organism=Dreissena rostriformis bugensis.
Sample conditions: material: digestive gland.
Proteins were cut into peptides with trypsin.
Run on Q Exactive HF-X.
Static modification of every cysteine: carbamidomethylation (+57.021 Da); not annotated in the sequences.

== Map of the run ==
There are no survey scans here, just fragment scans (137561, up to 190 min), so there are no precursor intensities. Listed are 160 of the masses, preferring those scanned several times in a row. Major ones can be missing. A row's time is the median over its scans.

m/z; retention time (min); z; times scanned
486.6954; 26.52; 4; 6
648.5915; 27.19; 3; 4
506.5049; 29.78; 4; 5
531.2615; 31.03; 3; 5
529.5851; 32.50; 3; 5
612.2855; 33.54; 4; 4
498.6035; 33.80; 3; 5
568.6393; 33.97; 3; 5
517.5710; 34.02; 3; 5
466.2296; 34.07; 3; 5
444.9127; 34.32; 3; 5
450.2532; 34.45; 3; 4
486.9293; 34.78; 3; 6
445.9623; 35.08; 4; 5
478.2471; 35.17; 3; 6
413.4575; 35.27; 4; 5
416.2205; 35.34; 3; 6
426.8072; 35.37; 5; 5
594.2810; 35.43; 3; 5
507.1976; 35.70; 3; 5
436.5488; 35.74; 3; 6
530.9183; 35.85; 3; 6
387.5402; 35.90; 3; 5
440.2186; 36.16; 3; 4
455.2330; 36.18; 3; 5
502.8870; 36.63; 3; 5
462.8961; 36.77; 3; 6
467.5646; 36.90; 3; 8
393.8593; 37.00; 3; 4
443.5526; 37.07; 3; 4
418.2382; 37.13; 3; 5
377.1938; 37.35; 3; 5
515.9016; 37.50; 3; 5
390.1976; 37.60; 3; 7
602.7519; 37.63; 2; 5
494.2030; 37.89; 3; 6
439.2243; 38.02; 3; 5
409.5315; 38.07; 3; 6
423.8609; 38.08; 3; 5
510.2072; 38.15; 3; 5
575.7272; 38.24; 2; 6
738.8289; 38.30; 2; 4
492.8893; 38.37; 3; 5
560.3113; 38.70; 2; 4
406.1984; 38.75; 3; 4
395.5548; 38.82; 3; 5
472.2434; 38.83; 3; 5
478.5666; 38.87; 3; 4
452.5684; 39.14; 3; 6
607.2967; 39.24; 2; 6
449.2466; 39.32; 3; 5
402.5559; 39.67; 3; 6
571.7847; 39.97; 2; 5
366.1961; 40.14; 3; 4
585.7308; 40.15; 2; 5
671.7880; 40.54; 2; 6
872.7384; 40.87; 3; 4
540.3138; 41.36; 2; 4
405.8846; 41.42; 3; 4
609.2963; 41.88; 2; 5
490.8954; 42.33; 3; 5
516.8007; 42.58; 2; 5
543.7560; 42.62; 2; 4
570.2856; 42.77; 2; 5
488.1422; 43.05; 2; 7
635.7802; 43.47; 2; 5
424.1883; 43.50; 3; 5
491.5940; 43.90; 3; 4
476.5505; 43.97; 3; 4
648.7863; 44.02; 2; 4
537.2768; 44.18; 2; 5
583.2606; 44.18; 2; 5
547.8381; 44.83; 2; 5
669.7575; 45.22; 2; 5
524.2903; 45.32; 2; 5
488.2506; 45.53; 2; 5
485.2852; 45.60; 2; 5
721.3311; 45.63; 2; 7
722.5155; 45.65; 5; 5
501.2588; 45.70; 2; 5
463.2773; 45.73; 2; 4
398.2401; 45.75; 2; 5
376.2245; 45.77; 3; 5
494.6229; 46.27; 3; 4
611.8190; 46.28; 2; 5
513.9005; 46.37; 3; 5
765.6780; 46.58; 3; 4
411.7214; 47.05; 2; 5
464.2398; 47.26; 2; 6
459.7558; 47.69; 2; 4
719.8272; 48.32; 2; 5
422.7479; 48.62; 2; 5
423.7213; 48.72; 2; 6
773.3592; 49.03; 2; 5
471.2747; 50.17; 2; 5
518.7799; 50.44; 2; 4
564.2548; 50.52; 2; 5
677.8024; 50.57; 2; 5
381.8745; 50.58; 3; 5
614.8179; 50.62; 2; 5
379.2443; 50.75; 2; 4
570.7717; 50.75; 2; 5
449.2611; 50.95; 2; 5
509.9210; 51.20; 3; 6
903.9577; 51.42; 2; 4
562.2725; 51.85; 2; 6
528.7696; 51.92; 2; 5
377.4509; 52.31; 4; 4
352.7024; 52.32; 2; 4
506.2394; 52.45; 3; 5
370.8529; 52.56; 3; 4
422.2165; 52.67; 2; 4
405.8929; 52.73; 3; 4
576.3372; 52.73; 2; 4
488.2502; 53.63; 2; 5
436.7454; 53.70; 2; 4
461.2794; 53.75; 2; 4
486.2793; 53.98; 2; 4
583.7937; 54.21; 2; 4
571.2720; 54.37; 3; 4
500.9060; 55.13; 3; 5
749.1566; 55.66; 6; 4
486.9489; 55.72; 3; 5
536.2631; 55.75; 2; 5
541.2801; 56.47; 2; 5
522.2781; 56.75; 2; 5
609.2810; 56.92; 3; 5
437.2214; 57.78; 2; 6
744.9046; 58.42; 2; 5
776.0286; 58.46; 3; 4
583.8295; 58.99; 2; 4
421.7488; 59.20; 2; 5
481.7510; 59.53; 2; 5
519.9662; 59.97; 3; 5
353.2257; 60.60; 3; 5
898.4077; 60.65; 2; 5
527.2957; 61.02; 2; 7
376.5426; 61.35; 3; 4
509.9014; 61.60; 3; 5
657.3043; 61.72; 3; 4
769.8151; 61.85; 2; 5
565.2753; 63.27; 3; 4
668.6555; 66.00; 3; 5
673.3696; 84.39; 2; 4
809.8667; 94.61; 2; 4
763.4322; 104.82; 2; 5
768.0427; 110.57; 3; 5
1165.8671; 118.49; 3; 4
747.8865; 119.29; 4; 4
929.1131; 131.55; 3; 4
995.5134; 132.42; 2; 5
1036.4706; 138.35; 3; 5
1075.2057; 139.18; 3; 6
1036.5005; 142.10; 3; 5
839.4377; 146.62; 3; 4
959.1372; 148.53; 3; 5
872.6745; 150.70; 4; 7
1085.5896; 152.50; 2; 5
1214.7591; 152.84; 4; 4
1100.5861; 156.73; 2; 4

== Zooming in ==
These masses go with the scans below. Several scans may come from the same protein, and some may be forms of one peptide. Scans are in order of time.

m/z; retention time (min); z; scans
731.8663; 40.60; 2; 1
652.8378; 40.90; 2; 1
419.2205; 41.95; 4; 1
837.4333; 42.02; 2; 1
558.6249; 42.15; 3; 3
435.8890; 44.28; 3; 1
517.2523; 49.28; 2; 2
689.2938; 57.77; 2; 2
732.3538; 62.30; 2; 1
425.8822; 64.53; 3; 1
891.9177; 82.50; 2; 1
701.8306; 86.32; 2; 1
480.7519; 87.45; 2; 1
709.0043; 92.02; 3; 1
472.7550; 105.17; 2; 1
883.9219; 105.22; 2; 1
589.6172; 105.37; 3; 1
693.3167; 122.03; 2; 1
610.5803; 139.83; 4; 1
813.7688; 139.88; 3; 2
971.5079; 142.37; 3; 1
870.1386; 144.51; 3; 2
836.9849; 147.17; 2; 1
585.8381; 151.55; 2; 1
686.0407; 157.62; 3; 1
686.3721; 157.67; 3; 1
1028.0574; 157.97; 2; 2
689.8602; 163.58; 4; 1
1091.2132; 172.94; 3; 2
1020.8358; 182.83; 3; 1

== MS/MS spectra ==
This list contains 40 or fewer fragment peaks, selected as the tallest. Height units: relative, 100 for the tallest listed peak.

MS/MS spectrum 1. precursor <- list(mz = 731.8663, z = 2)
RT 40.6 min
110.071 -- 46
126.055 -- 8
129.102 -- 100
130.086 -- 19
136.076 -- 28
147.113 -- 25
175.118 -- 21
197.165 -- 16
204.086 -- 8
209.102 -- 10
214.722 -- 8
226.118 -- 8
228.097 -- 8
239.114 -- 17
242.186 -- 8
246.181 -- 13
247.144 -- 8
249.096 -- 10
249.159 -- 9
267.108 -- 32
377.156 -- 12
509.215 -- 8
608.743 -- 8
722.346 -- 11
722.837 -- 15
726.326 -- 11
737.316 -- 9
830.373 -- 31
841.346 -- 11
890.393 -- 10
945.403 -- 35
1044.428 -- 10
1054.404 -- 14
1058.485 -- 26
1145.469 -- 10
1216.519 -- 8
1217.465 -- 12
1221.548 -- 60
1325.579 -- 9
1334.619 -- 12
Peak assignments:
* 175.12 = y1
* 830.37 = y7
* 945.40 = y8
* 1058.49 = y9
* 1221.55 = y10
* 1334.62 = y11
* 242.19 = b2
* 136.08 = immonium Y
Call: KIYIDSNNNPER
Confidence: near certain, 99%
Lower-ranked matches: nothing close

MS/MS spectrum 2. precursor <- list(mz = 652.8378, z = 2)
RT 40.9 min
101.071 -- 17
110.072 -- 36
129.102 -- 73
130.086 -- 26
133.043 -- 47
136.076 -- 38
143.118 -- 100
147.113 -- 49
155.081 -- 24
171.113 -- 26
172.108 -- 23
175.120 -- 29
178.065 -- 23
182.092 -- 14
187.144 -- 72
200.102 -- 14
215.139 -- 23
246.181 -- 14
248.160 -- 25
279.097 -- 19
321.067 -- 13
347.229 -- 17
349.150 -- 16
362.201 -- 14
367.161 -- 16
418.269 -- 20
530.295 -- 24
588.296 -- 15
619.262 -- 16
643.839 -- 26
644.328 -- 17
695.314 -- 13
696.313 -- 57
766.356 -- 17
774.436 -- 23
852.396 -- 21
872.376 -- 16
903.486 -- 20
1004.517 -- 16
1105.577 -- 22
Peak assignments:
* 147.11 = y1
* 246.18 = y2
* 347.23 = y3
* 418.27 = y4
* 774.44 = y7
* 903.49 = y8
* 1004.52 = y9
* 1105.58 = y10
* 200.10 = b2
* 129.10 = y1-H2O
* 130.09 = y1-NH3
* 182.09 = b2-H2O
* 101.07 = a1
* 172.11 = a2
* 643.84 = precursor-H2O 2+
* 644.33 = precursor-NH3 2+
Call: QATTEEQVATVK
Confidence: near certain, 99%
Lower-ranked matches: nothing close

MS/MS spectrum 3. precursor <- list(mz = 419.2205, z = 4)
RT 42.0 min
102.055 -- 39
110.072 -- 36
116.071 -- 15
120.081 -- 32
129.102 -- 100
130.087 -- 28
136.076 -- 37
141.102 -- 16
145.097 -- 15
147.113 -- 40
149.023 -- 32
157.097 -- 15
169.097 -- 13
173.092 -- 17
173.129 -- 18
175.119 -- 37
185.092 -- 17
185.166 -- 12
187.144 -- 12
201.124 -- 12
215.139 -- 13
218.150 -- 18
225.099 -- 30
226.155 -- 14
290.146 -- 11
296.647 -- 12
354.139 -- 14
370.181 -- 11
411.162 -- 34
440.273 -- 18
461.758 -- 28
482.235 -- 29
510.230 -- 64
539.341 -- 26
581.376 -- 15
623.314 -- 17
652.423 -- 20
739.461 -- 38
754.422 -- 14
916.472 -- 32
Peak assignments:
* 147.11 = y1
* 218.15 = y2
* 754.42 = y7
* 461.76 = y9 2+
* 225.10 = b2
* 354.14 = b3
* 411.16 = b4
* 510.23 = b5
* 623.31 = b6
* 129.10 = y1-H2O
* 130.09 = y1-NH3
* 201.12 = y2-NH3
* 482.24 = a5
* 102.06 = immonium E
* 110.07 = immonium H
Call: SHEGVIEPATHNALAK
Confidence: near certain, 99%
Lower-ranked matches: nothing close

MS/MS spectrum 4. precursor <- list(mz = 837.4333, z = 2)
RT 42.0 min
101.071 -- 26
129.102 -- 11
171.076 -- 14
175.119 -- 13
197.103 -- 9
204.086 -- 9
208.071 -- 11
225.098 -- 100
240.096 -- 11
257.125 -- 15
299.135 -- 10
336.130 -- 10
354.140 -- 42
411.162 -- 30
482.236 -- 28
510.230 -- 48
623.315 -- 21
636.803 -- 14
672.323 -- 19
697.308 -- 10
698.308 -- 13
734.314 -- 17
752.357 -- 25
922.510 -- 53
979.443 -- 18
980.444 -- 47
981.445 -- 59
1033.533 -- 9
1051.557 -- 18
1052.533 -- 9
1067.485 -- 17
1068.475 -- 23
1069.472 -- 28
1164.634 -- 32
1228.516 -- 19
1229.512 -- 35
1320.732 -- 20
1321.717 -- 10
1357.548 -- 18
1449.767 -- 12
The same neutral mass as scan 3, in a different charge state and at about the same time. The peaks in common include scan 3's b2, b3, b4, b5 and b6.
Peak assignments:
* 922.51 = y9
* 1051.56 = y10
* 1164.63 = y11
* 1320.73 = y13
* 1449.77 = y14
* 225.10 = b2
* 354.14 = b3
* 411.16 = b4
* 510.23 = b5
* 623.32 = b6
* 752.36 = b7
* 636.80 = b12 2+
* 672.32 = b13 2+
* 129.10 = y1-H2O
* 1033.53 = y10-H2O
* 336.13 = b3-H2O
* 197.10 = a2
* 482.24 = a5
Call: SHEGVIEPATHNALAK
Confidence: near certain, 99%
Lower-ranked matches: nothing close

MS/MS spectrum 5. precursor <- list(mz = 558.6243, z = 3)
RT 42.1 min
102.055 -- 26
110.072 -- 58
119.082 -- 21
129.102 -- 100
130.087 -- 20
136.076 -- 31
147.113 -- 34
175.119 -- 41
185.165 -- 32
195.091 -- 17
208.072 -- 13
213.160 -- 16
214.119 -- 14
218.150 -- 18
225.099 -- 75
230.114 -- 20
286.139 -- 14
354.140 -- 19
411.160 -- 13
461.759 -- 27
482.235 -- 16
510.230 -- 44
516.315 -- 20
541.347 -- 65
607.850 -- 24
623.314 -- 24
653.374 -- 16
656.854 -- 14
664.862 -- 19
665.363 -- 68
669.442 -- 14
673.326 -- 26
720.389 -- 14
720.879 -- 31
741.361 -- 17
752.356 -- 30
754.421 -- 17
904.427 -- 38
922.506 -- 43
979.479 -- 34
Same neutral mass as scan 4, in a different charge state and at about the same time. Recurring here: that scan's b2, b3, b4, b5, b6, b7 and y9.
Peak assignments:
* 147.11 = y1
* 218.15 = y2
* 516.32 = y5
* 653.37 = y6
* 754.42 = y7
* 922.51 = y9
* 461.76 = y9 2+
* 225.10 = b2
* 354.14 = b3
* 411.16 = b4
* 510.23 = b5
* 623.31 = b6
* 752.36 = b7
* 129.10 = y1-H2O
* 130.09 = y1-NH3
* 482.24 = a5
* 286.14 = internal-EGV
* 102.06 = immonium E
* 110.07 = immonium H
Call: SHEGVIEPATHNALAK
Confidence: near certain, 99%
Lower-ranked matches: nothing close

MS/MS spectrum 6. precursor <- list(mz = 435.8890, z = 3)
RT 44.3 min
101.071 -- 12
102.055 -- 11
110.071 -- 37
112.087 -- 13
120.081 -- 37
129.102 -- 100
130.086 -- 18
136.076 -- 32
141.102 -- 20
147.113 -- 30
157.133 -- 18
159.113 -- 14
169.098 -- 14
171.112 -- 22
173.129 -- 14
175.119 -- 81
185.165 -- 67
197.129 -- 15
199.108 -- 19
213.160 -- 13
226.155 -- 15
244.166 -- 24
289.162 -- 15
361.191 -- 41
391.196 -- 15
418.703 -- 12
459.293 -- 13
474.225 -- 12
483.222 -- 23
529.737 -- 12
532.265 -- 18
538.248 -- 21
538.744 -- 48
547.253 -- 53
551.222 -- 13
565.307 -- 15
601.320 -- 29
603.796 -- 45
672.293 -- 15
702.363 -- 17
Peak assignments:
* 175.12 = y1
* 361.19 = y5 2+
* 418.70 = y6 2+
* 483.22 = y7 2+
* 547.25 = y8 2+
* 603.80 = y9 2+
* 213.16 = b2
* 474.23 = y7-H2O 2+
* 538.25 = y8-H2O 2+
* 538.74 = y8-NH3 2+
* 185.17 = a2
* 101.07 = immonium Q
* 102.06 = immonium E
* 112.09 = immonium R-NH3
* 120.08 = immonium F
Call: VLQEDNEFRR
Confidence: near certain, 99%
Lower-ranked matches: nothing close

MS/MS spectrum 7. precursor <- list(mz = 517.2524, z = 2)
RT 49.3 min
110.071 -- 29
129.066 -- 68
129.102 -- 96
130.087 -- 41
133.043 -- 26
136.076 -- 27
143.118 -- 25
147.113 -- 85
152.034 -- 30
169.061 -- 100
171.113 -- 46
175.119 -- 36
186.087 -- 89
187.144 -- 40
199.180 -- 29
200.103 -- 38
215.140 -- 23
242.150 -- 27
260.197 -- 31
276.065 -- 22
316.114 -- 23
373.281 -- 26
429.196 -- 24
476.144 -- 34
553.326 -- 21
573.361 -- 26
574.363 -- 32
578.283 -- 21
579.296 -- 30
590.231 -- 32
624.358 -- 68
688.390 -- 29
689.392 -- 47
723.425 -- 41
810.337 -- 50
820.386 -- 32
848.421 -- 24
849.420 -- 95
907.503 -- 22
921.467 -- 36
Peak assignments:
* 147.11 = y1
* 260.20 = y2
* 373.28 = y3
* 573.36 = y5
* 688.39 = y6
* 848.42 = y7
* 186.09 = b2
* 129.10 = y1-H2O
* 130.09 = y1-NH3
* 169.06 = b2-NH3
* 316.11 = internal-DAE
* 429.20 = internal-DAEL
* 476.14 = internal-CDAE
* 133.04 = immonium C(cam)
Call: GQCDAELIK
Confidence: near certain, 99%
Lower-ranked matches: nothing close

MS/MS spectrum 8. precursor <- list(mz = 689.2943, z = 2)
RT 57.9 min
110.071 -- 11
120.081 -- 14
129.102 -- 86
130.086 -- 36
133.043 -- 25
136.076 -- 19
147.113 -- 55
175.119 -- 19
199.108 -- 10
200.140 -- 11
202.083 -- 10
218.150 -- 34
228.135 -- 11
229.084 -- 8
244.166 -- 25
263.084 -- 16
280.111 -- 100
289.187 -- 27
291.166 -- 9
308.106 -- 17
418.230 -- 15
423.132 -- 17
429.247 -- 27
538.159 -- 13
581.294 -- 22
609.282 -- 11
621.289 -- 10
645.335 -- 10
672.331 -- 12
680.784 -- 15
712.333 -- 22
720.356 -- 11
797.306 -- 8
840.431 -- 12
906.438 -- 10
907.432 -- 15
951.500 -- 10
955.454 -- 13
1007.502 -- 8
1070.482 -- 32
Peak assignments:
* 147.11 = y1
* 218.15 = y2
* 289.19 = y3
* 418.23 = y4
* 581.29 = y5
* 712.33 = y6
* 840.43 = y7
* 955.45 = y8
* 1070.48 = y9
* 609.28 = y10 2+
* 308.11 = b2
* 423.13 = b3
* 538.16 = b4
* 129.10 = y1-H2O
* 130.09 = y1-NH3
* 200.14 = y2-H2O
* 133.04 = a1
* 280.11 = a2
* 680.78 = precursor-NH3 2+
* 120.08 = immonium F
* 136.08 = immonium Y
Call: CFDDKMYEAAK
Confidence: near certain, 99%
Lower-ranked matches: nothing close

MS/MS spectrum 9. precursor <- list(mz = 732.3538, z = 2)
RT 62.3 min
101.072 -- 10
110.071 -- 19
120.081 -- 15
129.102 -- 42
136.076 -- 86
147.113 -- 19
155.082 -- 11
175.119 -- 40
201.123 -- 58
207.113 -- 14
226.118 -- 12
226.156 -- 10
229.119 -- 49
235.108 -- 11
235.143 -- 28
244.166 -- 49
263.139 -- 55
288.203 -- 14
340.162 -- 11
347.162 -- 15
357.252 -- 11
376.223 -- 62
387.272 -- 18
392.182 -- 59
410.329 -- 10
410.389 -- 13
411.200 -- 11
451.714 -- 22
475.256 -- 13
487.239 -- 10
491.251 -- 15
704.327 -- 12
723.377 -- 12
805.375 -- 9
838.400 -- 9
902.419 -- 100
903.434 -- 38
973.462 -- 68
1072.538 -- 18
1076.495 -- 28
Peak assignments:
* 147.11 = y1
* 475.26 = y4
* 704.33 = y6
* 805.38 = y7
* 902.42 = y8
* 451.71 = y8 2+
* 973.46 = y9
* 487.24 = y9 2+
* 1072.54 = y10
* 229.12 = b2
* 392.18 = b3
* 491.25 = b4
* 129.10 = y1-H2O
* 201.12 = a2
* 235.14 = internal-YV-CO
* 263.14 = internal-YV
* 376.22 = internal-IYV
* 101.07 = immonium Q
* 136.08 = immonium Y
Call: DIYVAPTNDQAEK
Confidence: near certain, 99%
Lower-ranked matches: nothing close

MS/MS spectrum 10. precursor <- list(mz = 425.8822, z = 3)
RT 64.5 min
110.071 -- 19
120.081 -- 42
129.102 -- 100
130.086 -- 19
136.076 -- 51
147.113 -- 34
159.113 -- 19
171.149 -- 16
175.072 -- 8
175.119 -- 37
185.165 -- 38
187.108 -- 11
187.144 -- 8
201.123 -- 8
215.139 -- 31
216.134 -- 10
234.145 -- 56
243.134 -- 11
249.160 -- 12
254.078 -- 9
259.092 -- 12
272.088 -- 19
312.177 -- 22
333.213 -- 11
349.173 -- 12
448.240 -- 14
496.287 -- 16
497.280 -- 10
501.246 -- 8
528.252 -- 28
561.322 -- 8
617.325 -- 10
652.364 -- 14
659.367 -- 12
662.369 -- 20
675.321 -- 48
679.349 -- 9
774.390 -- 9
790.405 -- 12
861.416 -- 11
Peak assignments:
* 175.12 = y1
* 312.18 = y2
* 528.25 = y4
* 675.32 = y5
* 774.39 = y6
* 861.42 = y7
* 185.17 = a2
* 110.07 = immonium H
* 120.08 = immonium F
Call: VLDSSVFSEHR
Confidence: near certain, 99%
Lower-ranked matches: nothing close

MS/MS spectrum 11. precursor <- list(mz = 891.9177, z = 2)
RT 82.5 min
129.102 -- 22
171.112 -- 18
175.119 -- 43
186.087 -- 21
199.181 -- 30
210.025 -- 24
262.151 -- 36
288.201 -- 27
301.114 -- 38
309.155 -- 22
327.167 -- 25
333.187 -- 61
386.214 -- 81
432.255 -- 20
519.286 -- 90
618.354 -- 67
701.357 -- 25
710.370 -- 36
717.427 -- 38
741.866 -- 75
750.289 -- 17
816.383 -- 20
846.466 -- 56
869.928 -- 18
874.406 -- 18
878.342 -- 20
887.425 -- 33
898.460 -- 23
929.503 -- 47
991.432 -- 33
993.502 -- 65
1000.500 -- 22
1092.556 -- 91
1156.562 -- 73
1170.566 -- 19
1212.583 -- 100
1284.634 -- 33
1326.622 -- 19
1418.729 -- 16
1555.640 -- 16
Peak assignments:
* 175.12 = y1
* 262.15 = y2
* 333.19 = y3
* 432.26 = y4
* 519.29 = y5
* 618.35 = y6
* 717.43 = y7
* 846.47 = y8
* 993.50 = y9
* 1156.56 = y10
* 1284.63 = y11
* 741.87 = y13 2+
* 186.09 = b2
* 301.11 = b3
* 929.50 = y9-CH4SO
* 1418.73 = y13-CH4SO
* 171.11 = internal-VA
* 309.16 = internal-PTQ-H2O
* 327.17 = internal-PTQ
Call: ANDPTQYM[+15.9949]EVVSVASR
Confidence: near certain, 99%
Lower-ranked matches: nothing close
Apparently also in the isolation window: LTDQNPDIADLSDPNR/2 at m/z 892.42, with y3 386.21, y6 701.36, y7 816.38, y8 887.43, y9 1000.50, y11 1212.58, y12 1326.62

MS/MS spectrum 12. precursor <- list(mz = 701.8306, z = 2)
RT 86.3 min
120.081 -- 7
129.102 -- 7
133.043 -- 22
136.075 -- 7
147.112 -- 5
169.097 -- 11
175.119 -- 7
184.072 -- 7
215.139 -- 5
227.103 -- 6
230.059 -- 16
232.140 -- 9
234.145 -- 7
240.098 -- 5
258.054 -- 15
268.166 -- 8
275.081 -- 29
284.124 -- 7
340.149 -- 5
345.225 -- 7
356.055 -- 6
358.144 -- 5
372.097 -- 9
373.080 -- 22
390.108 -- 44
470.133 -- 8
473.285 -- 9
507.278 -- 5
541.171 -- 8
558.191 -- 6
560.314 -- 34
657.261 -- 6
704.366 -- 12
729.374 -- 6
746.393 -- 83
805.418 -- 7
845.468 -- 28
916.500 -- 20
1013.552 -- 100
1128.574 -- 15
Peak assignments:
* 175.12 = y1
* 232.14 = y2
* 345.23 = y3
* 473.29 = y4
* 560.31 = y5
* 746.39 = y6
* 845.47 = y7
* 916.50 = y8
* 1013.55 = y9
* 507.28 = y9 2+
* 1128.57 = y10
* 275.08 = b2
* 390.11 = b3
* 657.26 = b6
* 729.37 = y6-NH3
* 258.05 = b2-NH3
* 372.10 = b3-H2O
* 373.08 = b3-NH3
* 470.13 = b4-NH3
* 541.17 = b5-NH3
* 133.04 = a1
* 169.10 = internal-PA
* 268.17 = internal-PAV
* 284.12 = internal-DPA
Call: CNDPAVWSQLGR
Confidence: near certain, 99%
Lower-ranked matches: nothing close

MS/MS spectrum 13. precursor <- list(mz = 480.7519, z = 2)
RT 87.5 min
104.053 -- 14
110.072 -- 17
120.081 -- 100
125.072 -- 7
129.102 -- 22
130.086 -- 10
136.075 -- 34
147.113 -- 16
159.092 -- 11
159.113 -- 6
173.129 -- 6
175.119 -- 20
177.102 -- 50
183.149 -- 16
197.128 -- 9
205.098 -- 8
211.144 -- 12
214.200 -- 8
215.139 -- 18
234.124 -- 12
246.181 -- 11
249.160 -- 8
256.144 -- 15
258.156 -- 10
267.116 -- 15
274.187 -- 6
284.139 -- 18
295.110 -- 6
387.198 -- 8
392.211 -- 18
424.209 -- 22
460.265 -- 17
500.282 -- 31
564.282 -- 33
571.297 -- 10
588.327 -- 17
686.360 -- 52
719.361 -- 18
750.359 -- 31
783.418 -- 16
Peak assignments:
* 175.12 = y1
* 564.28 = y4
* 750.36 = y5
* 424.21 = y6 2+
* 211.14 = b2
* 258.16 = y2-CH4SO
* 387.20 = y3-CH4SO
* 500.28 = y4-CH4SO
* 686.36 = y5-CH4SO
* 783.42 = y6-CH4SO
* 392.21 = y6-CH4SO 2+
* 183.15 = a2
* 104.05 = immonium M
* 159.09 = immonium W
Call: LPWLEM[+15.9949]R
Confidence: near certain, 98%
Lower-ranked matches: nothing close

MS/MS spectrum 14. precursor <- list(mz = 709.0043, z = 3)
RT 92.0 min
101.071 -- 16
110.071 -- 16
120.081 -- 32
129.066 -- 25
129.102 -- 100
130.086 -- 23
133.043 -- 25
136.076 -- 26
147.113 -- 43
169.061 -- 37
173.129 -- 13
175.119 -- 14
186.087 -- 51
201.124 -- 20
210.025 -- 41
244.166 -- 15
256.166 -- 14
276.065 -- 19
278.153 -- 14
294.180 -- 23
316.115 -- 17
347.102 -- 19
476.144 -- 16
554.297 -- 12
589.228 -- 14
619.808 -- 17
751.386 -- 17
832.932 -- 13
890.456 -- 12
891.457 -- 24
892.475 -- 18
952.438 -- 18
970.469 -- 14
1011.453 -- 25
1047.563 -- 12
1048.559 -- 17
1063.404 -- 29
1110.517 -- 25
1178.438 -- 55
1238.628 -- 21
Peak assignments:
* 147.11 = y1
* 294.18 = y2
* 1011.45 = y8
* 1110.52 = y9
* 1238.63 = y10
* 619.81 = y10 2+
* 832.93 = y14 2+
* 890.46 = y15 2+
* 970.47 = y16 2+
* 186.09 = b2
* 129.10 = y1-H2O
* 130.09 = y1-NH3
* 169.06 = b2-NH3
* 316.12 = internal-DAE
* 347.10 = internal-CDA
* 476.14 = internal-CDAE
* 101.07 = immonium Q
* 120.08 = immonium F
* 133.04 = immonium C(cam)
Call: GQCDAELIKVCNENSLFK
Confidence: very likely, 90%
Lower-ranked matches: nothing close

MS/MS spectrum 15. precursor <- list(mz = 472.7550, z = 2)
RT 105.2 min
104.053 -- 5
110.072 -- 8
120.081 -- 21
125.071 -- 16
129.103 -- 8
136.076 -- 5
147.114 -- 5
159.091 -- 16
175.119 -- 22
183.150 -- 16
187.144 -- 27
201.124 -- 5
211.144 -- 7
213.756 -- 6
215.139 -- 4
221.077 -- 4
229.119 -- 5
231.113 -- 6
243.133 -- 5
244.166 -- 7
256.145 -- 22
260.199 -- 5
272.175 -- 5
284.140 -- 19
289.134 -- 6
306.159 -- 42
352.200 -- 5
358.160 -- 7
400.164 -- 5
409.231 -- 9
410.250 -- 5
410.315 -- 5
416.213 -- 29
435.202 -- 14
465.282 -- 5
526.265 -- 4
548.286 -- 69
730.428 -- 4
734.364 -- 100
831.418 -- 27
Compared with scan 13, the neutral mass is about 15.99 Da lighter. Recurring here: that scan's b2 and y1. Shifted by that mass, divided by the ion's charge: scan 13's y4 to 548.29, y5 to 734.36, y6 2+ to 416.21.
Peak assignments:
* 175.12 = y1
* 306.16 = y2
* 435.20 = y3
* 548.29 = y4
* 734.36 = y5
* 831.42 = y6
* 416.21 = y6 2+
* 211.14 = b2
* 289.13 = y2-NH3
* 183.15 = a2
* 215.14 = internal-LE-CO
* 243.13 = internal-LE
* 256.15 = internal-PW-CO
* 284.14 = internal-PW
* 526.27 = internal-PWLE
* 104.05 = immonium M
* 159.09 = immonium W
Call: LPWLEMR
Confidence: near certain, 99%
Lower-ranked matches: nothing close

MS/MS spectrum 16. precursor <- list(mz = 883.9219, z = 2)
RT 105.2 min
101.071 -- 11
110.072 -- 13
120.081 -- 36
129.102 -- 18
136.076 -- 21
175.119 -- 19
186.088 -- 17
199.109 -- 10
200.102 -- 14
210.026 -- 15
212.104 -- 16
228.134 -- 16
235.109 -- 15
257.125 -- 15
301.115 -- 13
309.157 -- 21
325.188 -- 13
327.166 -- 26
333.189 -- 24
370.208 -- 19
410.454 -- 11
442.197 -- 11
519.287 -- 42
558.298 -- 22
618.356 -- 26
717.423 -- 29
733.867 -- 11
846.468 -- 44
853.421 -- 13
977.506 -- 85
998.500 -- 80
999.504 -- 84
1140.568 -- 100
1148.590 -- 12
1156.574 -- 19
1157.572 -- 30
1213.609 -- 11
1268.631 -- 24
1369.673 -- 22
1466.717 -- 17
Relative to scan 11, the neutral mass is about 15.99 Da lighter. Shared peaks include scan 11's b2, b3, y1, y3, y5, y6, y7 and y8. Moved by the same mass, divided by the ion's charge: scan 11's y9 to 977.51, y10 to 1140.57, y11 to 1268.63, y13 2+ to 733.87.
Peak assignments:
* 175.12 = y1
* 333.19 = y3
* 519.29 = y5
* 618.36 = y6
* 717.42 = y7
* 846.47 = y8
* 977.51 = y9
* 1140.57 = y10
* 1268.63 = y11
* 1369.67 = y12
* 1466.72 = y13
* 733.87 = y13 2+
* 186.09 = b2
* 301.12 = b3
* 199.11 = internal-PT
* 309.16 = internal-PTQ-H2O
* 327.17 = internal-PTQ
* 101.07 = immonium Q
* 136.08 = immonium Y
Call: ANDPTQYMEVVSVASR
Confidence: near certain, 99%
Lower-ranked matches: nothing close

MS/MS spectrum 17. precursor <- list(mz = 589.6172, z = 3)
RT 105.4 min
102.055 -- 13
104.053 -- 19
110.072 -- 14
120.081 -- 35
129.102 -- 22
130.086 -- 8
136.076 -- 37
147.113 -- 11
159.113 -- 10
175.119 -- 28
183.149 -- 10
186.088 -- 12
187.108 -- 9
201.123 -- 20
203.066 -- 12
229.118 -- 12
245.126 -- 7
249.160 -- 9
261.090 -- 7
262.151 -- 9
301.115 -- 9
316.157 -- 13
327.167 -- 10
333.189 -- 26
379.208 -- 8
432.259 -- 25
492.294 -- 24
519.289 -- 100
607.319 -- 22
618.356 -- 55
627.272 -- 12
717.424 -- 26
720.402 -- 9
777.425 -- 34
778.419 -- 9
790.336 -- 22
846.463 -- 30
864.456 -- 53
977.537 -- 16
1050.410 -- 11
The same neutral mass as scan 16, at another charge and at about the same time. Shared peaks include scan 16's b2, b3, y1, y3, y5, y6, y7 and y8.
Peak assignments:
* 175.12 = y1
* 262.15 = y2
* 333.19 = y3
* 432.26 = y4
* 519.29 = y5
* 618.36 = y6
* 717.42 = y7
* 846.46 = y8
* 186.09 = b2
* 301.12 = b3
* 627.27 = b6
* 790.34 = b7
* 1050.41 = b9
* 245.13 = y2-NH3
* 316.16 = y3-NH3
* 159.11 = internal-VS-CO
* 187.11 = internal-VS
* 201.12 = internal-EV-CO
* 229.12 = internal-EV
* 261.09 = internal-ME
* 327.17 = internal-PTQ
* 102.06 = immonium E
* 104.05 = immonium M
* 136.08 = immonium Y
Call: ANDPTQYMEVVSVASR
Confidence: near certain, 99%
Lower-ranked matches: nothing close

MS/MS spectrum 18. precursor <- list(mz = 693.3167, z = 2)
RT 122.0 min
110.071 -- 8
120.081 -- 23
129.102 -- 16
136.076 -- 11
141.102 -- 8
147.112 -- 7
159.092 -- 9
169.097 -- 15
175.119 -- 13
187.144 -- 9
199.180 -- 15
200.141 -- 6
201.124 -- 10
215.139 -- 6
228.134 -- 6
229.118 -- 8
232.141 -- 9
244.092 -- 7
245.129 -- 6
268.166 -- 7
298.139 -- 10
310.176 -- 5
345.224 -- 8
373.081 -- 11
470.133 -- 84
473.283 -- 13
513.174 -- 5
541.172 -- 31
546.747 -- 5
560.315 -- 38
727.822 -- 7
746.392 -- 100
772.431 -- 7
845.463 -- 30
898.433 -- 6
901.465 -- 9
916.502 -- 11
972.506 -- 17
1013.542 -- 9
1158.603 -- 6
Compared with scan 12, the neutral mass is about 17.03 Da lighter. The peaks in common include that scan's y1, y2, y3, y4, y5, y6, y7 and y8. Moved by the same mass: that scan's b3 to 373.08.
Peak assignments:
* 175.12 = y1
* 232.14 = y2
* 345.22 = y3
* 473.28 = y4
* 560.32 = y5
* 746.39 = y6
* 845.46 = y7
* 916.50 = y8
* 373.08 = b3
* 470.13 = b4
* 541.17 = b5
* 513.17 = a5
* 141.10 = internal-PA-CO
* 169.10 = internal-PA
* 268.17 = internal-PAV
* 159.09 = immonium W
Call: CN[-17.0265]DPAVWSQLGR
Confidence: likely, 75%
Lower-ranked matches: nothing close

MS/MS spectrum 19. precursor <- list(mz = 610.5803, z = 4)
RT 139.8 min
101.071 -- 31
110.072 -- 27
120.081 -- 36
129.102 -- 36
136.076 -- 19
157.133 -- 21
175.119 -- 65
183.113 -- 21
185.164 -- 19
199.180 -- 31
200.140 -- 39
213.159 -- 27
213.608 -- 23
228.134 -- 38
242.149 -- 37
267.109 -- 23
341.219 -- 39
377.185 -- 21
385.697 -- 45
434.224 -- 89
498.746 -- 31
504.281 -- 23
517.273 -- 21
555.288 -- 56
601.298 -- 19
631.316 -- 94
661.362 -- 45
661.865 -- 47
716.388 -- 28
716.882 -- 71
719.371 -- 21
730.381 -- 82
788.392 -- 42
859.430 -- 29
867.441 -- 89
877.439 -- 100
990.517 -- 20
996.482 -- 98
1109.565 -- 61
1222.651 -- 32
Peak assignments:
* 175.12 = y1
* 517.27 = y4
* 631.32 = y5
* 730.38 = y6
* 867.44 = y7
* 434.22 = y7 2+
* 996.48 = y8
* 498.75 = y8 2+
* 1109.57 = y9
* 555.29 = y9 2+
* 1222.65 = y10
* 661.36 = y11 2+
* 504.28 = b4
* 719.37 = b6
* 877.44 = b8
* 990.52 = b9
* 716.39 = y12-H2O 2+
* 716.88 = y12-NH3 2+
* 601.30 = b5-NH3
* 788.39 = b7-H2O
* 859.43 = b8-H2O
* 185.16 = internal-VL-CO
* 200.14 = internal-QV-CO
* 213.16 = internal-VL
* 228.13 = internal-QV
* 242.15 = internal-IQ
* 267.11 = internal-EH
* 341.22 = internal-IQV
* 101.07 = immonium Q
* 110.07 = immonium H
* 120.08 = immonium F
* 661.87 = y11 2+ isotope
Call: KFEVNTSAIQVLIEHVNNLDR
Confidence: near certain, 99%
Lower-ranked matches: nothing close

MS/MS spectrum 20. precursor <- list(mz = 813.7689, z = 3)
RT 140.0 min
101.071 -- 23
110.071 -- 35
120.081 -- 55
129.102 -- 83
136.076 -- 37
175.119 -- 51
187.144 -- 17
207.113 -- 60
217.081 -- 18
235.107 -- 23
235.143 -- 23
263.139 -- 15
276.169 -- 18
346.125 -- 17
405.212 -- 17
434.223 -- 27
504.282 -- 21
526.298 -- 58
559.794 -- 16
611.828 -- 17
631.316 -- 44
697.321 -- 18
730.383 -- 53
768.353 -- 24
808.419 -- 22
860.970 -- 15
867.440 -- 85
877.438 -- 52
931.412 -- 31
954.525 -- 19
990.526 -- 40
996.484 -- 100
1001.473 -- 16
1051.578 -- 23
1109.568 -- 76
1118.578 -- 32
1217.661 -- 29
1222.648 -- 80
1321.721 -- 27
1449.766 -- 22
Same neutral mass as scan 19, at another charge and at about the same time. Shared peaks include that scan's y1, y5, y6, y7, y7 2+, y8, y9 and y10.
Peak assignments:
* 175.12 = y1
* 631.32 = y5
* 730.38 = y6
* 867.44 = y7
* 434.22 = y7 2+
* 996.48 = y8
* 1109.57 = y9
* 1222.65 = y10
* 611.83 = y10 2+
* 1321.72 = y11
* 1449.77 = y12
* 860.97 = y15 2+
* 276.17 = b2
* 405.21 = b3
* 504.28 = b4
* 877.44 = b8
* 990.53 = b9
* 1118.58 = b10
* 559.79 = b10 2+
* 1217.66 = b11
* 101.07 = immonium Q
* 110.07 = immonium H
* 120.08 = immonium F
Call: KFEVNTSAIQVLIEHVNNLDR
Confidence: near certain, 99%
Lower-ranked matches: nothing close

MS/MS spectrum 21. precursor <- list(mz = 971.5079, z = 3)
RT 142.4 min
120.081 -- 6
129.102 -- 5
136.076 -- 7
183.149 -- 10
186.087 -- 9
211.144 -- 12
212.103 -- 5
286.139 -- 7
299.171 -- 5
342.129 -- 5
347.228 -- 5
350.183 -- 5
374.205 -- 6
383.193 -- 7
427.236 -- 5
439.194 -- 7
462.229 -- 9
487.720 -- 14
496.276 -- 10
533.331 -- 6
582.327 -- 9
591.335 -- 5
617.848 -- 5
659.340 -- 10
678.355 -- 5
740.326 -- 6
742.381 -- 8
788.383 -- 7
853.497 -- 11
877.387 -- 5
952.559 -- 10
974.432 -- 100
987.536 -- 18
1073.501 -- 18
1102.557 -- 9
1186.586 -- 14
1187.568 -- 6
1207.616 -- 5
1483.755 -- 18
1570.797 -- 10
Peak assignments:
* 347.23 = y3
* 533.33 = y5
* 987.54 = y9
* 1102.56 = y10
* 853.50 = b7
* 952.56 = b8
* 591.34 = b10 2+
* 129.10 = y1-H2O
* 582.33 = b10-H2O 2+
* 617.85 = b11-H2O 2+
Call: RQLIDQVVQTALSETQDPEDISVTVK
Confidence: very likely, 90%
Lower-ranked matches: nothing close

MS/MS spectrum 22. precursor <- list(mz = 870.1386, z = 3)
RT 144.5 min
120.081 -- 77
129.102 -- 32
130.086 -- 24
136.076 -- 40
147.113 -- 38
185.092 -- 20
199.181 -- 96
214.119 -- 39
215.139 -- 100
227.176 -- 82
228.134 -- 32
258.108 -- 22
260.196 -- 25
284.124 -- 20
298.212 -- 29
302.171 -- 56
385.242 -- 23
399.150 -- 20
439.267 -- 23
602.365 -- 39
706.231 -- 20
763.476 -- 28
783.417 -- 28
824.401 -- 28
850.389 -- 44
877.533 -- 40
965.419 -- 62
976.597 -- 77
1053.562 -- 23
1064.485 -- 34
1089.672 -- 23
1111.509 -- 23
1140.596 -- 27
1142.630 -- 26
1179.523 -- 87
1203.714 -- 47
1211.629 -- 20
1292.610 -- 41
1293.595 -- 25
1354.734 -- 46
Peak assignments:
* 147.11 = y1
* 260.20 = y2
* 302.17 = y5 2+
* 850.39 = y7
* 965.42 = y8
* 1064.49 = y9
* 1179.52 = y10
* 1292.61 = y11
* 214.12 = b2
* 877.53 = b8
* 439.27 = b8 2+
* 976.60 = b9
* 1089.67 = b10
* 1203.71 = b12
* 602.37 = b12 2+
* 129.10 = y1-H2O
* 130.09 = y1-NH3
* 1140.60 = y21-H2O 2+
* 185.09 = internal-PS
* 199.18 = internal-LL-CO
* 227.18 = internal-LL
* 228.13 = internal-IGG
Call: VNPSRLPIVIGGLLDVDCSEDVIK
Confidence: near certain, 99%
Lower-ranked matches: nothing close

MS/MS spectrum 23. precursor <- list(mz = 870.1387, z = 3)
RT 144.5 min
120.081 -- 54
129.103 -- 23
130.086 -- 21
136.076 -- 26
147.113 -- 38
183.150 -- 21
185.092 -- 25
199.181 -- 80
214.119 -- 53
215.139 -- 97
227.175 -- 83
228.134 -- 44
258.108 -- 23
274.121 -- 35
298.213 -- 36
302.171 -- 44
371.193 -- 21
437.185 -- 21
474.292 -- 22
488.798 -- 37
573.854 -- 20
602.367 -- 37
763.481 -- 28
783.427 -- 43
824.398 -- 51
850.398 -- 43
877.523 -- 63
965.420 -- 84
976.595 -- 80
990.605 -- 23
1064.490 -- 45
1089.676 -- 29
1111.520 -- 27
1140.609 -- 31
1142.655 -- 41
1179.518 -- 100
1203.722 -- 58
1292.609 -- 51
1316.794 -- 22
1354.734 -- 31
Same precursor as scan 22 and at about the same time. Recurring here: scan 22's b12 2+, y1, y5 2+, y7, y8, y9, y10 and y11.
Peak assignments:
* 147.11 = y1
* 474.29 = y4
* 302.17 = y5 2+
* 850.40 = y7
* 965.42 = y8
* 1064.49 = y9
* 1179.52 = y10
* 1292.61 = y11
* 214.12 = b2
* 877.52 = b8
* 976.60 = b9
* 488.80 = b9 2+
* 1089.68 = b10
* 573.85 = b11 2+
* 1203.72 = b12
* 602.37 = b12 2+
* 1316.79 = b13
* 129.10 = y1-H2O
* 130.09 = y1-NH3
* 1140.61 = y21-H2O 2+
* 185.09 = internal-PS
* 199.18 = internal-LL-CO
* 227.18 = internal-LL
* 228.13 = internal-IGG
Call: VNPSRLPIVIGGLLDVDCSEDVIK
Confidence: near certain, 99%
Lower-ranked matches: nothing close

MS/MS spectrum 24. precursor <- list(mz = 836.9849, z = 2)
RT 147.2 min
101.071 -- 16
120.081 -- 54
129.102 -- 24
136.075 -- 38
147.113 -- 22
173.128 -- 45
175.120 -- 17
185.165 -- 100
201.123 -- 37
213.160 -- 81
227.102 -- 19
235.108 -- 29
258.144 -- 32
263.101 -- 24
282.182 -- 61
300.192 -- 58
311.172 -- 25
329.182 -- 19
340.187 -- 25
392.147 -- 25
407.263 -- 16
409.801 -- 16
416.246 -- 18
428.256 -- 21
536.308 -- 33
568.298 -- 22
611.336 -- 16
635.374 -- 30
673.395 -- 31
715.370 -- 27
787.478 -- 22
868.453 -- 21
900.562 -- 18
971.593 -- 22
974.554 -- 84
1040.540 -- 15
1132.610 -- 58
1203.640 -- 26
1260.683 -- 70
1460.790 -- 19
Peak assignments:
* 147.11 = y1
* 407.26 = y3
* 536.31 = y4
* 635.37 = y5
* 974.55 = y8
* 1132.61 = y10
* 1203.64 = y11
* 1260.68 = y12
* 1460.79 = y14
* 213.16 = b2
* 300.19 = b3
* 129.10 = y1-H2O
* 282.18 = b3-H2O
* 185.17 = a2
* 173.13 = internal-IS-CO
* 201.12 = internal-IS
* 227.10 = internal-PE
* 258.14 = internal-SLG
* 329.18 = internal-SLGA
* 340.19 = internal-PEI
* 568.30 = internal-PEIVE
* 120.08 = immonium F
Call: VISLGAGTPEIVEFLK
Confidence: very likely, 90%
Lower-ranked matches: nothing close

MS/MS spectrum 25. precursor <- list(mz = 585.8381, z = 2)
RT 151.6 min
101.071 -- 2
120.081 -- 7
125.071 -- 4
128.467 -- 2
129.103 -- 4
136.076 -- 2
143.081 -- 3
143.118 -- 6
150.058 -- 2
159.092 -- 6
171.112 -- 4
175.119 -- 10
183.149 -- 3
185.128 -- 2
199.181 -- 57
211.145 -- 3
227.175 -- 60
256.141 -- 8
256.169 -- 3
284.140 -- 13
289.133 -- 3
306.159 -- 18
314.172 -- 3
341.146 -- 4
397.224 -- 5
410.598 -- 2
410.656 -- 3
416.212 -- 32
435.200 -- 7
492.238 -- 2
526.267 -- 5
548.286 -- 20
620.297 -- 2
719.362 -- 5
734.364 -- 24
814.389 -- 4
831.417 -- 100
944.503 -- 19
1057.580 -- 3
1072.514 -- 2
Against scan 15, this peptide measures about 226.17 Da heavier. The peaks in common include that scan's y1, y2, y3, y4, y5, y6 and y6 2+.
Peak assignments:
* 175.12 = y1
* 306.16 = y2
* 435.20 = y3
* 548.29 = y4
* 734.36 = y5
* 831.42 = y6
* 416.21 = y6 2+
* 944.50 = y7
* 1057.58 = y8
* 227.18 = b2
* 289.13 = y2-NH3
* 814.39 = y6-NH3
* 199.18 = a2
* 183.15 = internal-LP-CO
* 211.15 = internal-LP
* 284.14 = internal-PW
* 397.22 = internal-LPW
* 526.27 = internal-PWLE
* 159.09 = immonium W
Call: LLLPWLEMR
Confidence: near certain, 99%
Lower-ranked matches: nothing close

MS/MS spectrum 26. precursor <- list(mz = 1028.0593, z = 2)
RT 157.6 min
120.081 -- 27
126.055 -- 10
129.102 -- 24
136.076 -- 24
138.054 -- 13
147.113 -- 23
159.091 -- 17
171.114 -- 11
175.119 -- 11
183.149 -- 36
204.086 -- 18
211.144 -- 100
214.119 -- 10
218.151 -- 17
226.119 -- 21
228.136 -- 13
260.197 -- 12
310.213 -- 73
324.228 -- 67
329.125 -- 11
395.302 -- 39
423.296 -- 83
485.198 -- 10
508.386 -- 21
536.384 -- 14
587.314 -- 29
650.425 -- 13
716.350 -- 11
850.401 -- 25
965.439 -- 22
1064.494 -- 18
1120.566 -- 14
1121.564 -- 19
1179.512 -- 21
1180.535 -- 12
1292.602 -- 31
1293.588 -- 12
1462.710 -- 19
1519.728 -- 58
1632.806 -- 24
Relative to scan 22, this peptide measures about 553.29 Da lighter. The peaks in common include that scan's y1, y2, y7, y9, y10 and y11. Moved by the same mass: that scan's b9 to 423.30 (b4 here), b10 to 536.38 (b5 here), b12 to 650.43 (b7 here).
Peak assignments:
* 147.11 = y1
* 260.20 = y2
* 850.40 = y7
* 1064.49 = y9
* 1179.51 = y10
* 1292.60 = y11
* 1462.71 = y13
* 1519.73 = y14
* 1632.81 = y15
* 211.14 = b2
* 324.23 = b3
* 423.30 = b4
* 536.38 = b5
* 650.43 = b7
* 129.10 = y1-H2O
* 183.15 = a2
* 395.30 = a4
* 508.39 = a5
* 171.11 = internal-IG
* 228.14 = internal-IGG
* 310.21 = internal-PIV
Call: LPIVIGGLLDVDCSEDVIK
Confidence: near certain, 99%
Lower-ranked matches: nothing close

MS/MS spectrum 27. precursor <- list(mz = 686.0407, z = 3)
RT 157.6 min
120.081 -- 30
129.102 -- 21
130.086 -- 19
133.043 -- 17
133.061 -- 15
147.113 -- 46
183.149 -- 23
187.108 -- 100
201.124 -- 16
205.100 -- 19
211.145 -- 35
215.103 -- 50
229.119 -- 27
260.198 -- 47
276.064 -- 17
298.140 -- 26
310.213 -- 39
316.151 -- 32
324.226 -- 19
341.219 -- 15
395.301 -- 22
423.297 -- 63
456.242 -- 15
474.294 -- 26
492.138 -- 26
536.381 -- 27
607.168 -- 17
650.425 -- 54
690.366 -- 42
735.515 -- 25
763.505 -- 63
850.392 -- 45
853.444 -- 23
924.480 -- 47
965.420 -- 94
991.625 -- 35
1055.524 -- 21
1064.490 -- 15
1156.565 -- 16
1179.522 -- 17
Peak assignments:
* 147.11 = y1
* 260.20 = y2
* 474.29 = y4
* 690.37 = y6
* 850.39 = y7
* 965.42 = y8
* 1064.49 = y9
* 1179.52 = y10
* 211.15 = b2
* 324.23 = b3
* 423.30 = b4
* 536.38 = b5
* 650.43 = b7
* 763.51 = b8
* 991.63 = b10
* 129.10 = y1-H2O
* 130.09 = y1-NH3
* 183.15 = a2
* 395.30 = a4
* 735.52 = a8
* 187.11 = internal-DV-CO
* 201.12 = internal-LD-CO
* 215.10 = internal-DV
* 229.12 = internal-LD
* 276.06 = internal-DC
* 310.21 = internal-PIV
* 341.22 = internal-IGGL
* 492.14 = internal-DCSE
* 133.04 = immonium C(cam)
Call: LPIVIGGLLDVDCSEDVIK at M+1
Confidence: near certain, 99%
Lower-ranked matches: nothing close

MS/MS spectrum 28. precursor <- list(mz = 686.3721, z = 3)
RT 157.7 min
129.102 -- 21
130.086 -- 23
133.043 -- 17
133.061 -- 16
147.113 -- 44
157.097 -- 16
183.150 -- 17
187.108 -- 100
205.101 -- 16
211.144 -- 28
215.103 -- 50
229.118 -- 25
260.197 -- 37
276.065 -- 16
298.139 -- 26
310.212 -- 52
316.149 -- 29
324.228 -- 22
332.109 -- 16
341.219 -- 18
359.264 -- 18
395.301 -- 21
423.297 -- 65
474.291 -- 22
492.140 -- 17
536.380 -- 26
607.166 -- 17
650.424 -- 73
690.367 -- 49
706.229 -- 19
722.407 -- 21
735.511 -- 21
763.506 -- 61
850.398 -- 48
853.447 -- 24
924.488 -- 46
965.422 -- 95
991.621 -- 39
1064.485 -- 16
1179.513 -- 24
Peak assignments:
* 147.11 = y1
* 260.20 = y2
* 359.26 = y3
* 474.29 = y4
* 690.37 = y6
* 850.40 = y7
* 965.42 = y8
* 1064.49 = y9
* 1179.51 = y10
* 211.14 = b2
* 324.23 = b3
* 423.30 = b4
* 536.38 = b5
* 650.42 = b7
* 763.51 = b8
* 991.62 = b10
* 129.10 = y1-H2O
* 130.09 = y1-NH3
* 183.15 = a2
* 395.30 = a4
* 735.51 = a8
* 187.11 = internal-DV-CO
* 215.10 = internal-DV
* 229.12 = internal-LD
* 276.07 = internal-DC
* 310.21 = internal-PIV
* 332.11 = internal-SED
* 341.22 = internal-IGGL
* 492.14 = internal-DCSE
* 133.04 = immonium C(cam)
Call: LPIVIGGLLDVDCSEDVIK at M+2
Confidence: near certain, 99%
Lower-ranked matches: nothing close

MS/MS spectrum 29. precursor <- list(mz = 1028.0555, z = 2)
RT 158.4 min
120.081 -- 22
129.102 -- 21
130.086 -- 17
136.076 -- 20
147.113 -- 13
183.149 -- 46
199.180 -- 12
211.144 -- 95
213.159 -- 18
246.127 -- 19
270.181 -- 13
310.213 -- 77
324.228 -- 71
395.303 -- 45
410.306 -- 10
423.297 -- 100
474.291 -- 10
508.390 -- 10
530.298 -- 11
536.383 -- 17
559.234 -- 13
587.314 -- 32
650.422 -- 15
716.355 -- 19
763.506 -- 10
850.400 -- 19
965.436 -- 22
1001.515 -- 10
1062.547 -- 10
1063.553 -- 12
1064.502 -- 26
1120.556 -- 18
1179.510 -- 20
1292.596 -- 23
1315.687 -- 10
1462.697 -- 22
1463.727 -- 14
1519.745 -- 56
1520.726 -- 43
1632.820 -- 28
The same precursor as scan 26. Recurring here: scan 26's y1, y7, y9, y10, y11, y13, y14 and y15.
Peak assignments:
* 147.11 = y1
* 474.29 = y4
* 850.40 = y7
* 965.44 = y8
* 1064.50 = y9
* 1179.51 = y10
* 1292.60 = y11
* 1462.70 = y13
* 1519.75 = y14
* 1632.82 = y15
* 211.14 = b2
* 324.23 = b3
* 423.30 = b4
* 536.38 = b5
* 650.42 = b7
* 763.51 = b8
* 129.10 = y1-H2O
* 130.09 = y1-NH3
* 183.15 = a2
* 395.30 = a4
* 508.39 = a5
* 213.16 = internal-IV
* 270.18 = internal-VIG
* 310.21 = internal-PIV
Call: LPIVIGGLLDVDCSEDVIK
Confidence: near certain, 99%
Lower-ranked matches: nothing close

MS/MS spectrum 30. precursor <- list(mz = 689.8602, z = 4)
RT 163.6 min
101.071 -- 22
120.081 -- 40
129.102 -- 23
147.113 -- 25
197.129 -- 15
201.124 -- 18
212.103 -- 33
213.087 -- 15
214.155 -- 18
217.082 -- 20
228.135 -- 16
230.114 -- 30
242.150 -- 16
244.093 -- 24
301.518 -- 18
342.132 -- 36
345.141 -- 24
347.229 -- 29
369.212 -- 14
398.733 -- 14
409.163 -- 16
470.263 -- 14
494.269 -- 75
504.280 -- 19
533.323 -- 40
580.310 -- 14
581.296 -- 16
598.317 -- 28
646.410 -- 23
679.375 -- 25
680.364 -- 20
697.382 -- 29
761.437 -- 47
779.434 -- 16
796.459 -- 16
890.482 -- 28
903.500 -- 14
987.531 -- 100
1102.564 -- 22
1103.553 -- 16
Against scan 21, this peptide measures about 156.09 Da lighter. Recurring here: scan 21's y3, y5, y9 and y10. Shifted by that mass: that scan's b8 to 796.46 (b7 here).
Peak assignments:
* 147.11 = y1
* 347.23 = y3
* 533.32 = y5
* 646.41 = y6
* 761.44 = y7
* 890.48 = y8
* 987.53 = y9
* 494.27 = y9 2+
* 1102.56 = y10
* 242.15 = b2
* 470.26 = b4
* 598.32 = b5
* 697.38 = b6
* 796.46 = b7
* 129.10 = y1-H2O
* 580.31 = b5-H2O
* 581.30 = b5-NH3
* 679.38 = b6-H2O
* 680.36 = b6-NH3
* 779.43 = b7-NH3
* 101.07 = a1
* 214.16 = a2
* 201.12 = internal-LS
* 212.10 = internal-QT-H2O
* 213.09 = internal-DP
* 217.08 = internal-SE
* 228.14 = internal-QV
* 230.11 = internal-QT
* 244.09 = internal-DQ
* 345.14 = internal-TQD
Call: QLIDQVVQTALSETQDPEDISVTVK
Confidence: near certain, 99%
Lower-ranked matches: nothing close

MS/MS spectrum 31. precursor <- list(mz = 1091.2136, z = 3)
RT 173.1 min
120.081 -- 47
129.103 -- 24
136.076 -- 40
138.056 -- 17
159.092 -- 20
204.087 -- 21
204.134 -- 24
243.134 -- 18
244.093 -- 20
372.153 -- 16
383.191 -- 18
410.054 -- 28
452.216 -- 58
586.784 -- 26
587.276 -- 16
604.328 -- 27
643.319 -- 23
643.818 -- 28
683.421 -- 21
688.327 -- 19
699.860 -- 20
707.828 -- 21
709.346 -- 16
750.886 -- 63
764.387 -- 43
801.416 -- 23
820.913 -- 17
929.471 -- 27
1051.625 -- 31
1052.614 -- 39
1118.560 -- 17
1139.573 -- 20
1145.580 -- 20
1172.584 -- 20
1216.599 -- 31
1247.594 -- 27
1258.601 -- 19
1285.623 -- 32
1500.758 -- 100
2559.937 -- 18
Peak assignments:
* 204.13 = y2
* 604.33 = y6
* 1118.56 = y11
* 1247.59 = y12
* 1500.76 = y15
* 750.89 = y15 2+
* 688.33 = b6
* 801.42 = b7
* 929.47 = b8
* 586.78 = b10 2+
* 1285.62 = b11
* 643.32 = b11 2+
* 699.86 = b12 2+
* 764.39 = b13 2+
* 820.91 = b14 2+
* 129.10 = y1-H2O
* 243.13 = internal-IE
* 244.09 = internal-QD
* 372.15 = internal-QQD
* 383.19 = internal-PGVE
* 643.82 = b11 2+ isotope
Call: SRDESLLQQDLIEIMPGVEEANSISEALGK
Confidence: very likely, 90%
Lower-ranked matches: nothing close

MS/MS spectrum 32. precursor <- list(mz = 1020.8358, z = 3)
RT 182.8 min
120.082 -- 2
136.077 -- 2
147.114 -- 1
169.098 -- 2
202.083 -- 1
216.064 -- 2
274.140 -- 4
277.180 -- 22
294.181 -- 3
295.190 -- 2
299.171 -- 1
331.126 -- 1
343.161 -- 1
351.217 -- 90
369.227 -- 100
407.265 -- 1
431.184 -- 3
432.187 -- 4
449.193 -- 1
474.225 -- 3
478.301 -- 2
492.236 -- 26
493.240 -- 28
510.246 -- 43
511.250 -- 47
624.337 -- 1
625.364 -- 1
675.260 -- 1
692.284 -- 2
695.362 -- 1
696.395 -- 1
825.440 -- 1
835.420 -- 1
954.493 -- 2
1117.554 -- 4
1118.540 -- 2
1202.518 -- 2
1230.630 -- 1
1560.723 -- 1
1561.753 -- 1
Peak assignments:
* 147.11 = y1
* 294.18 = y2
* 407.27 = y3
* 478.30 = y4
* 625.36 = y5
* 696.40 = y6
* 825.44 = y7
* 954.49 = y8
* 1117.55 = y9
* 1230.63 = y10
* 343.16 = b3
* 692.28 = b6
* 1202.52 = b11
* 675.26 = b6-NH3
* 120.08 = immonium F
* 136.08 = immonium Y
Call: LDNYDAPDIANIAISNELYEEAFAIFK at M+1
Confidence: very likely, 85%
Lower-ranked matches: LDNYDAPDIANIAISN[+0.9840]ELYEEAFAIFK - long shot, 5%

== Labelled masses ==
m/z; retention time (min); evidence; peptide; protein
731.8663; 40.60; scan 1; KIYIDSNNNPER; Clathrin heavy chain (A0A9D4N2J7)
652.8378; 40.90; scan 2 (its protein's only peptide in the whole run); QATTEEQVATVK; Androglobin (A0A9D4CJH0) (rests on one peptide)
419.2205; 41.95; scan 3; SHEGVIEPATHNALAK; Clathrin heavy chain (A0A9D4N2J7)
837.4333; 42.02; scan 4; SHEGVIEPATHNALAK; Clathrin heavy chain (A0A9D4N2J7)
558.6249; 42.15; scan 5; SHEGVIEPATHNALAK; Clathrin heavy chain (A0A9D4N2J7)
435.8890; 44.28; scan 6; VLQEDNEFRR; Clathrin heavy chain (A0A9D4N2J7)
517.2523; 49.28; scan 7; GQCDAELIK; Clathrin heavy chain (A0A9D4N2J7)
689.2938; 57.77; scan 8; CFDDKMYEAAK; Clathrin heavy chain (A0A9D4N2J7)
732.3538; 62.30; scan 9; DIYVAPTNDQAEK; C2 domain-containing protein (A0A9D4BQ72)
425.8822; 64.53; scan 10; VLDSSVFSEHR; Clathrin heavy chain (A0A9D4N2J7)
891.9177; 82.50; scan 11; ANDPTQYM[+15.9949]EVVSVASR; Clathrin heavy chain (A0A9D4N2J7)
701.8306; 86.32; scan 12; CNDPAVWSQLGR; Clathrin heavy chain (A0A9D4N2J7)
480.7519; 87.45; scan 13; LPWLEM[+15.9949]R; Clathrin heavy chain (A0A9D4N2J7)
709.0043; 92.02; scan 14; GQCDAELIKVCNENSLFK; Clathrin heavy chain (A0A9D4N2J7)
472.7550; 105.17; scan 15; LPWLEMR; Clathrin heavy chain (A0A9D4N2J7)
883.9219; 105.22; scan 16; ANDPTQYMEVVSVASR; Clathrin heavy chain (A0A9D4N2J7)
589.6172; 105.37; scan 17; ANDPTQYMEVVSVASR; Clathrin heavy chain (A0A9D4N2J7)
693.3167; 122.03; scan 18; CN[-17.0265]DPAVWSQLGR (uncertain); Clathrin heavy chain (A0A9D4N2J7), if the peptide is right
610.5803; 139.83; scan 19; KFEVNTSAIQVLIEHVNNLDR; Clathrin heavy chain (A0A9D4N2J7)
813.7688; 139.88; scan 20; KFEVNTSAIQVLIEHVNNLDR; Clathrin heavy chain (A0A9D4N2J7)
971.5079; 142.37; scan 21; RQLIDQVVQTALSETQDPEDISVTVK; Clathrin heavy chain (A0A9D4N2J7)
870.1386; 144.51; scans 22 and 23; VNPSRLPIVIGGLLDVDCSEDVIK; Clathrin heavy chain (A0A9D4N2J7)
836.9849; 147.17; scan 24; VISLGAGTPEIVEFLK; C2 domain-containing protein (A0A9D4BQ72)
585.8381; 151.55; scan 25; LLLPWLEMR; Clathrin heavy chain (A0A9D4N2J7)
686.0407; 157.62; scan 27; LPIVIGGLLDVDCSEDVIK at M+1; Clathrin heavy chain (A0A9D4N2J7)
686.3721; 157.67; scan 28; LPIVIGGLLDVDCSEDVIK at M+2; Clathrin heavy chain (A0A9D4N2J7)
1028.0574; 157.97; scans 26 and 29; LPIVIGGLLDVDCSEDVIK; Clathrin heavy chain (A0A9D4N2J7)
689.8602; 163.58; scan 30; QLIDQVVQTALSETQDPEDISVTVK; Clathrin heavy chain (A0A9D4N2J7)
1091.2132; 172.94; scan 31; SRDESLLQQDLIEIMPGVEEANSISEALGK; C2 domain-containing protein (A0A9D4BQ72)
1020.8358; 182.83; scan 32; LDNYDAPDIANIAISNELYEEAFAIFK at M+1; Clathrin heavy chain (A0A9D4N2J7)

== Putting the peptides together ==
- Scans 1, 3, 4, 5, 6, 7, 8, 10, 11, 12, 13, 14, 15, 16, 17, 19, 20, 21, 22, 23, 25, 26, 27, 28, 29, 30 and 32: 17 peptides of Clathrin heavy chain (DPMN_010657, A0A9D4N2J7, Dreissena polymorpha). These scans cover residues 109-132, 159-194, 226-243, 261-295, 314-324, 349-396, 404-415, 433-448 and 507-517 of its 974 residues. Scan 18 may belong here too.
- Scans 9, 24 and 31: 3 peptides of C2 domain-containing protein (DPMN_076116, A0A9D4BQ72, Dreissena polymorpha). These scans cover residues 159-188, 386-401 and 500-512 of its 663 residues.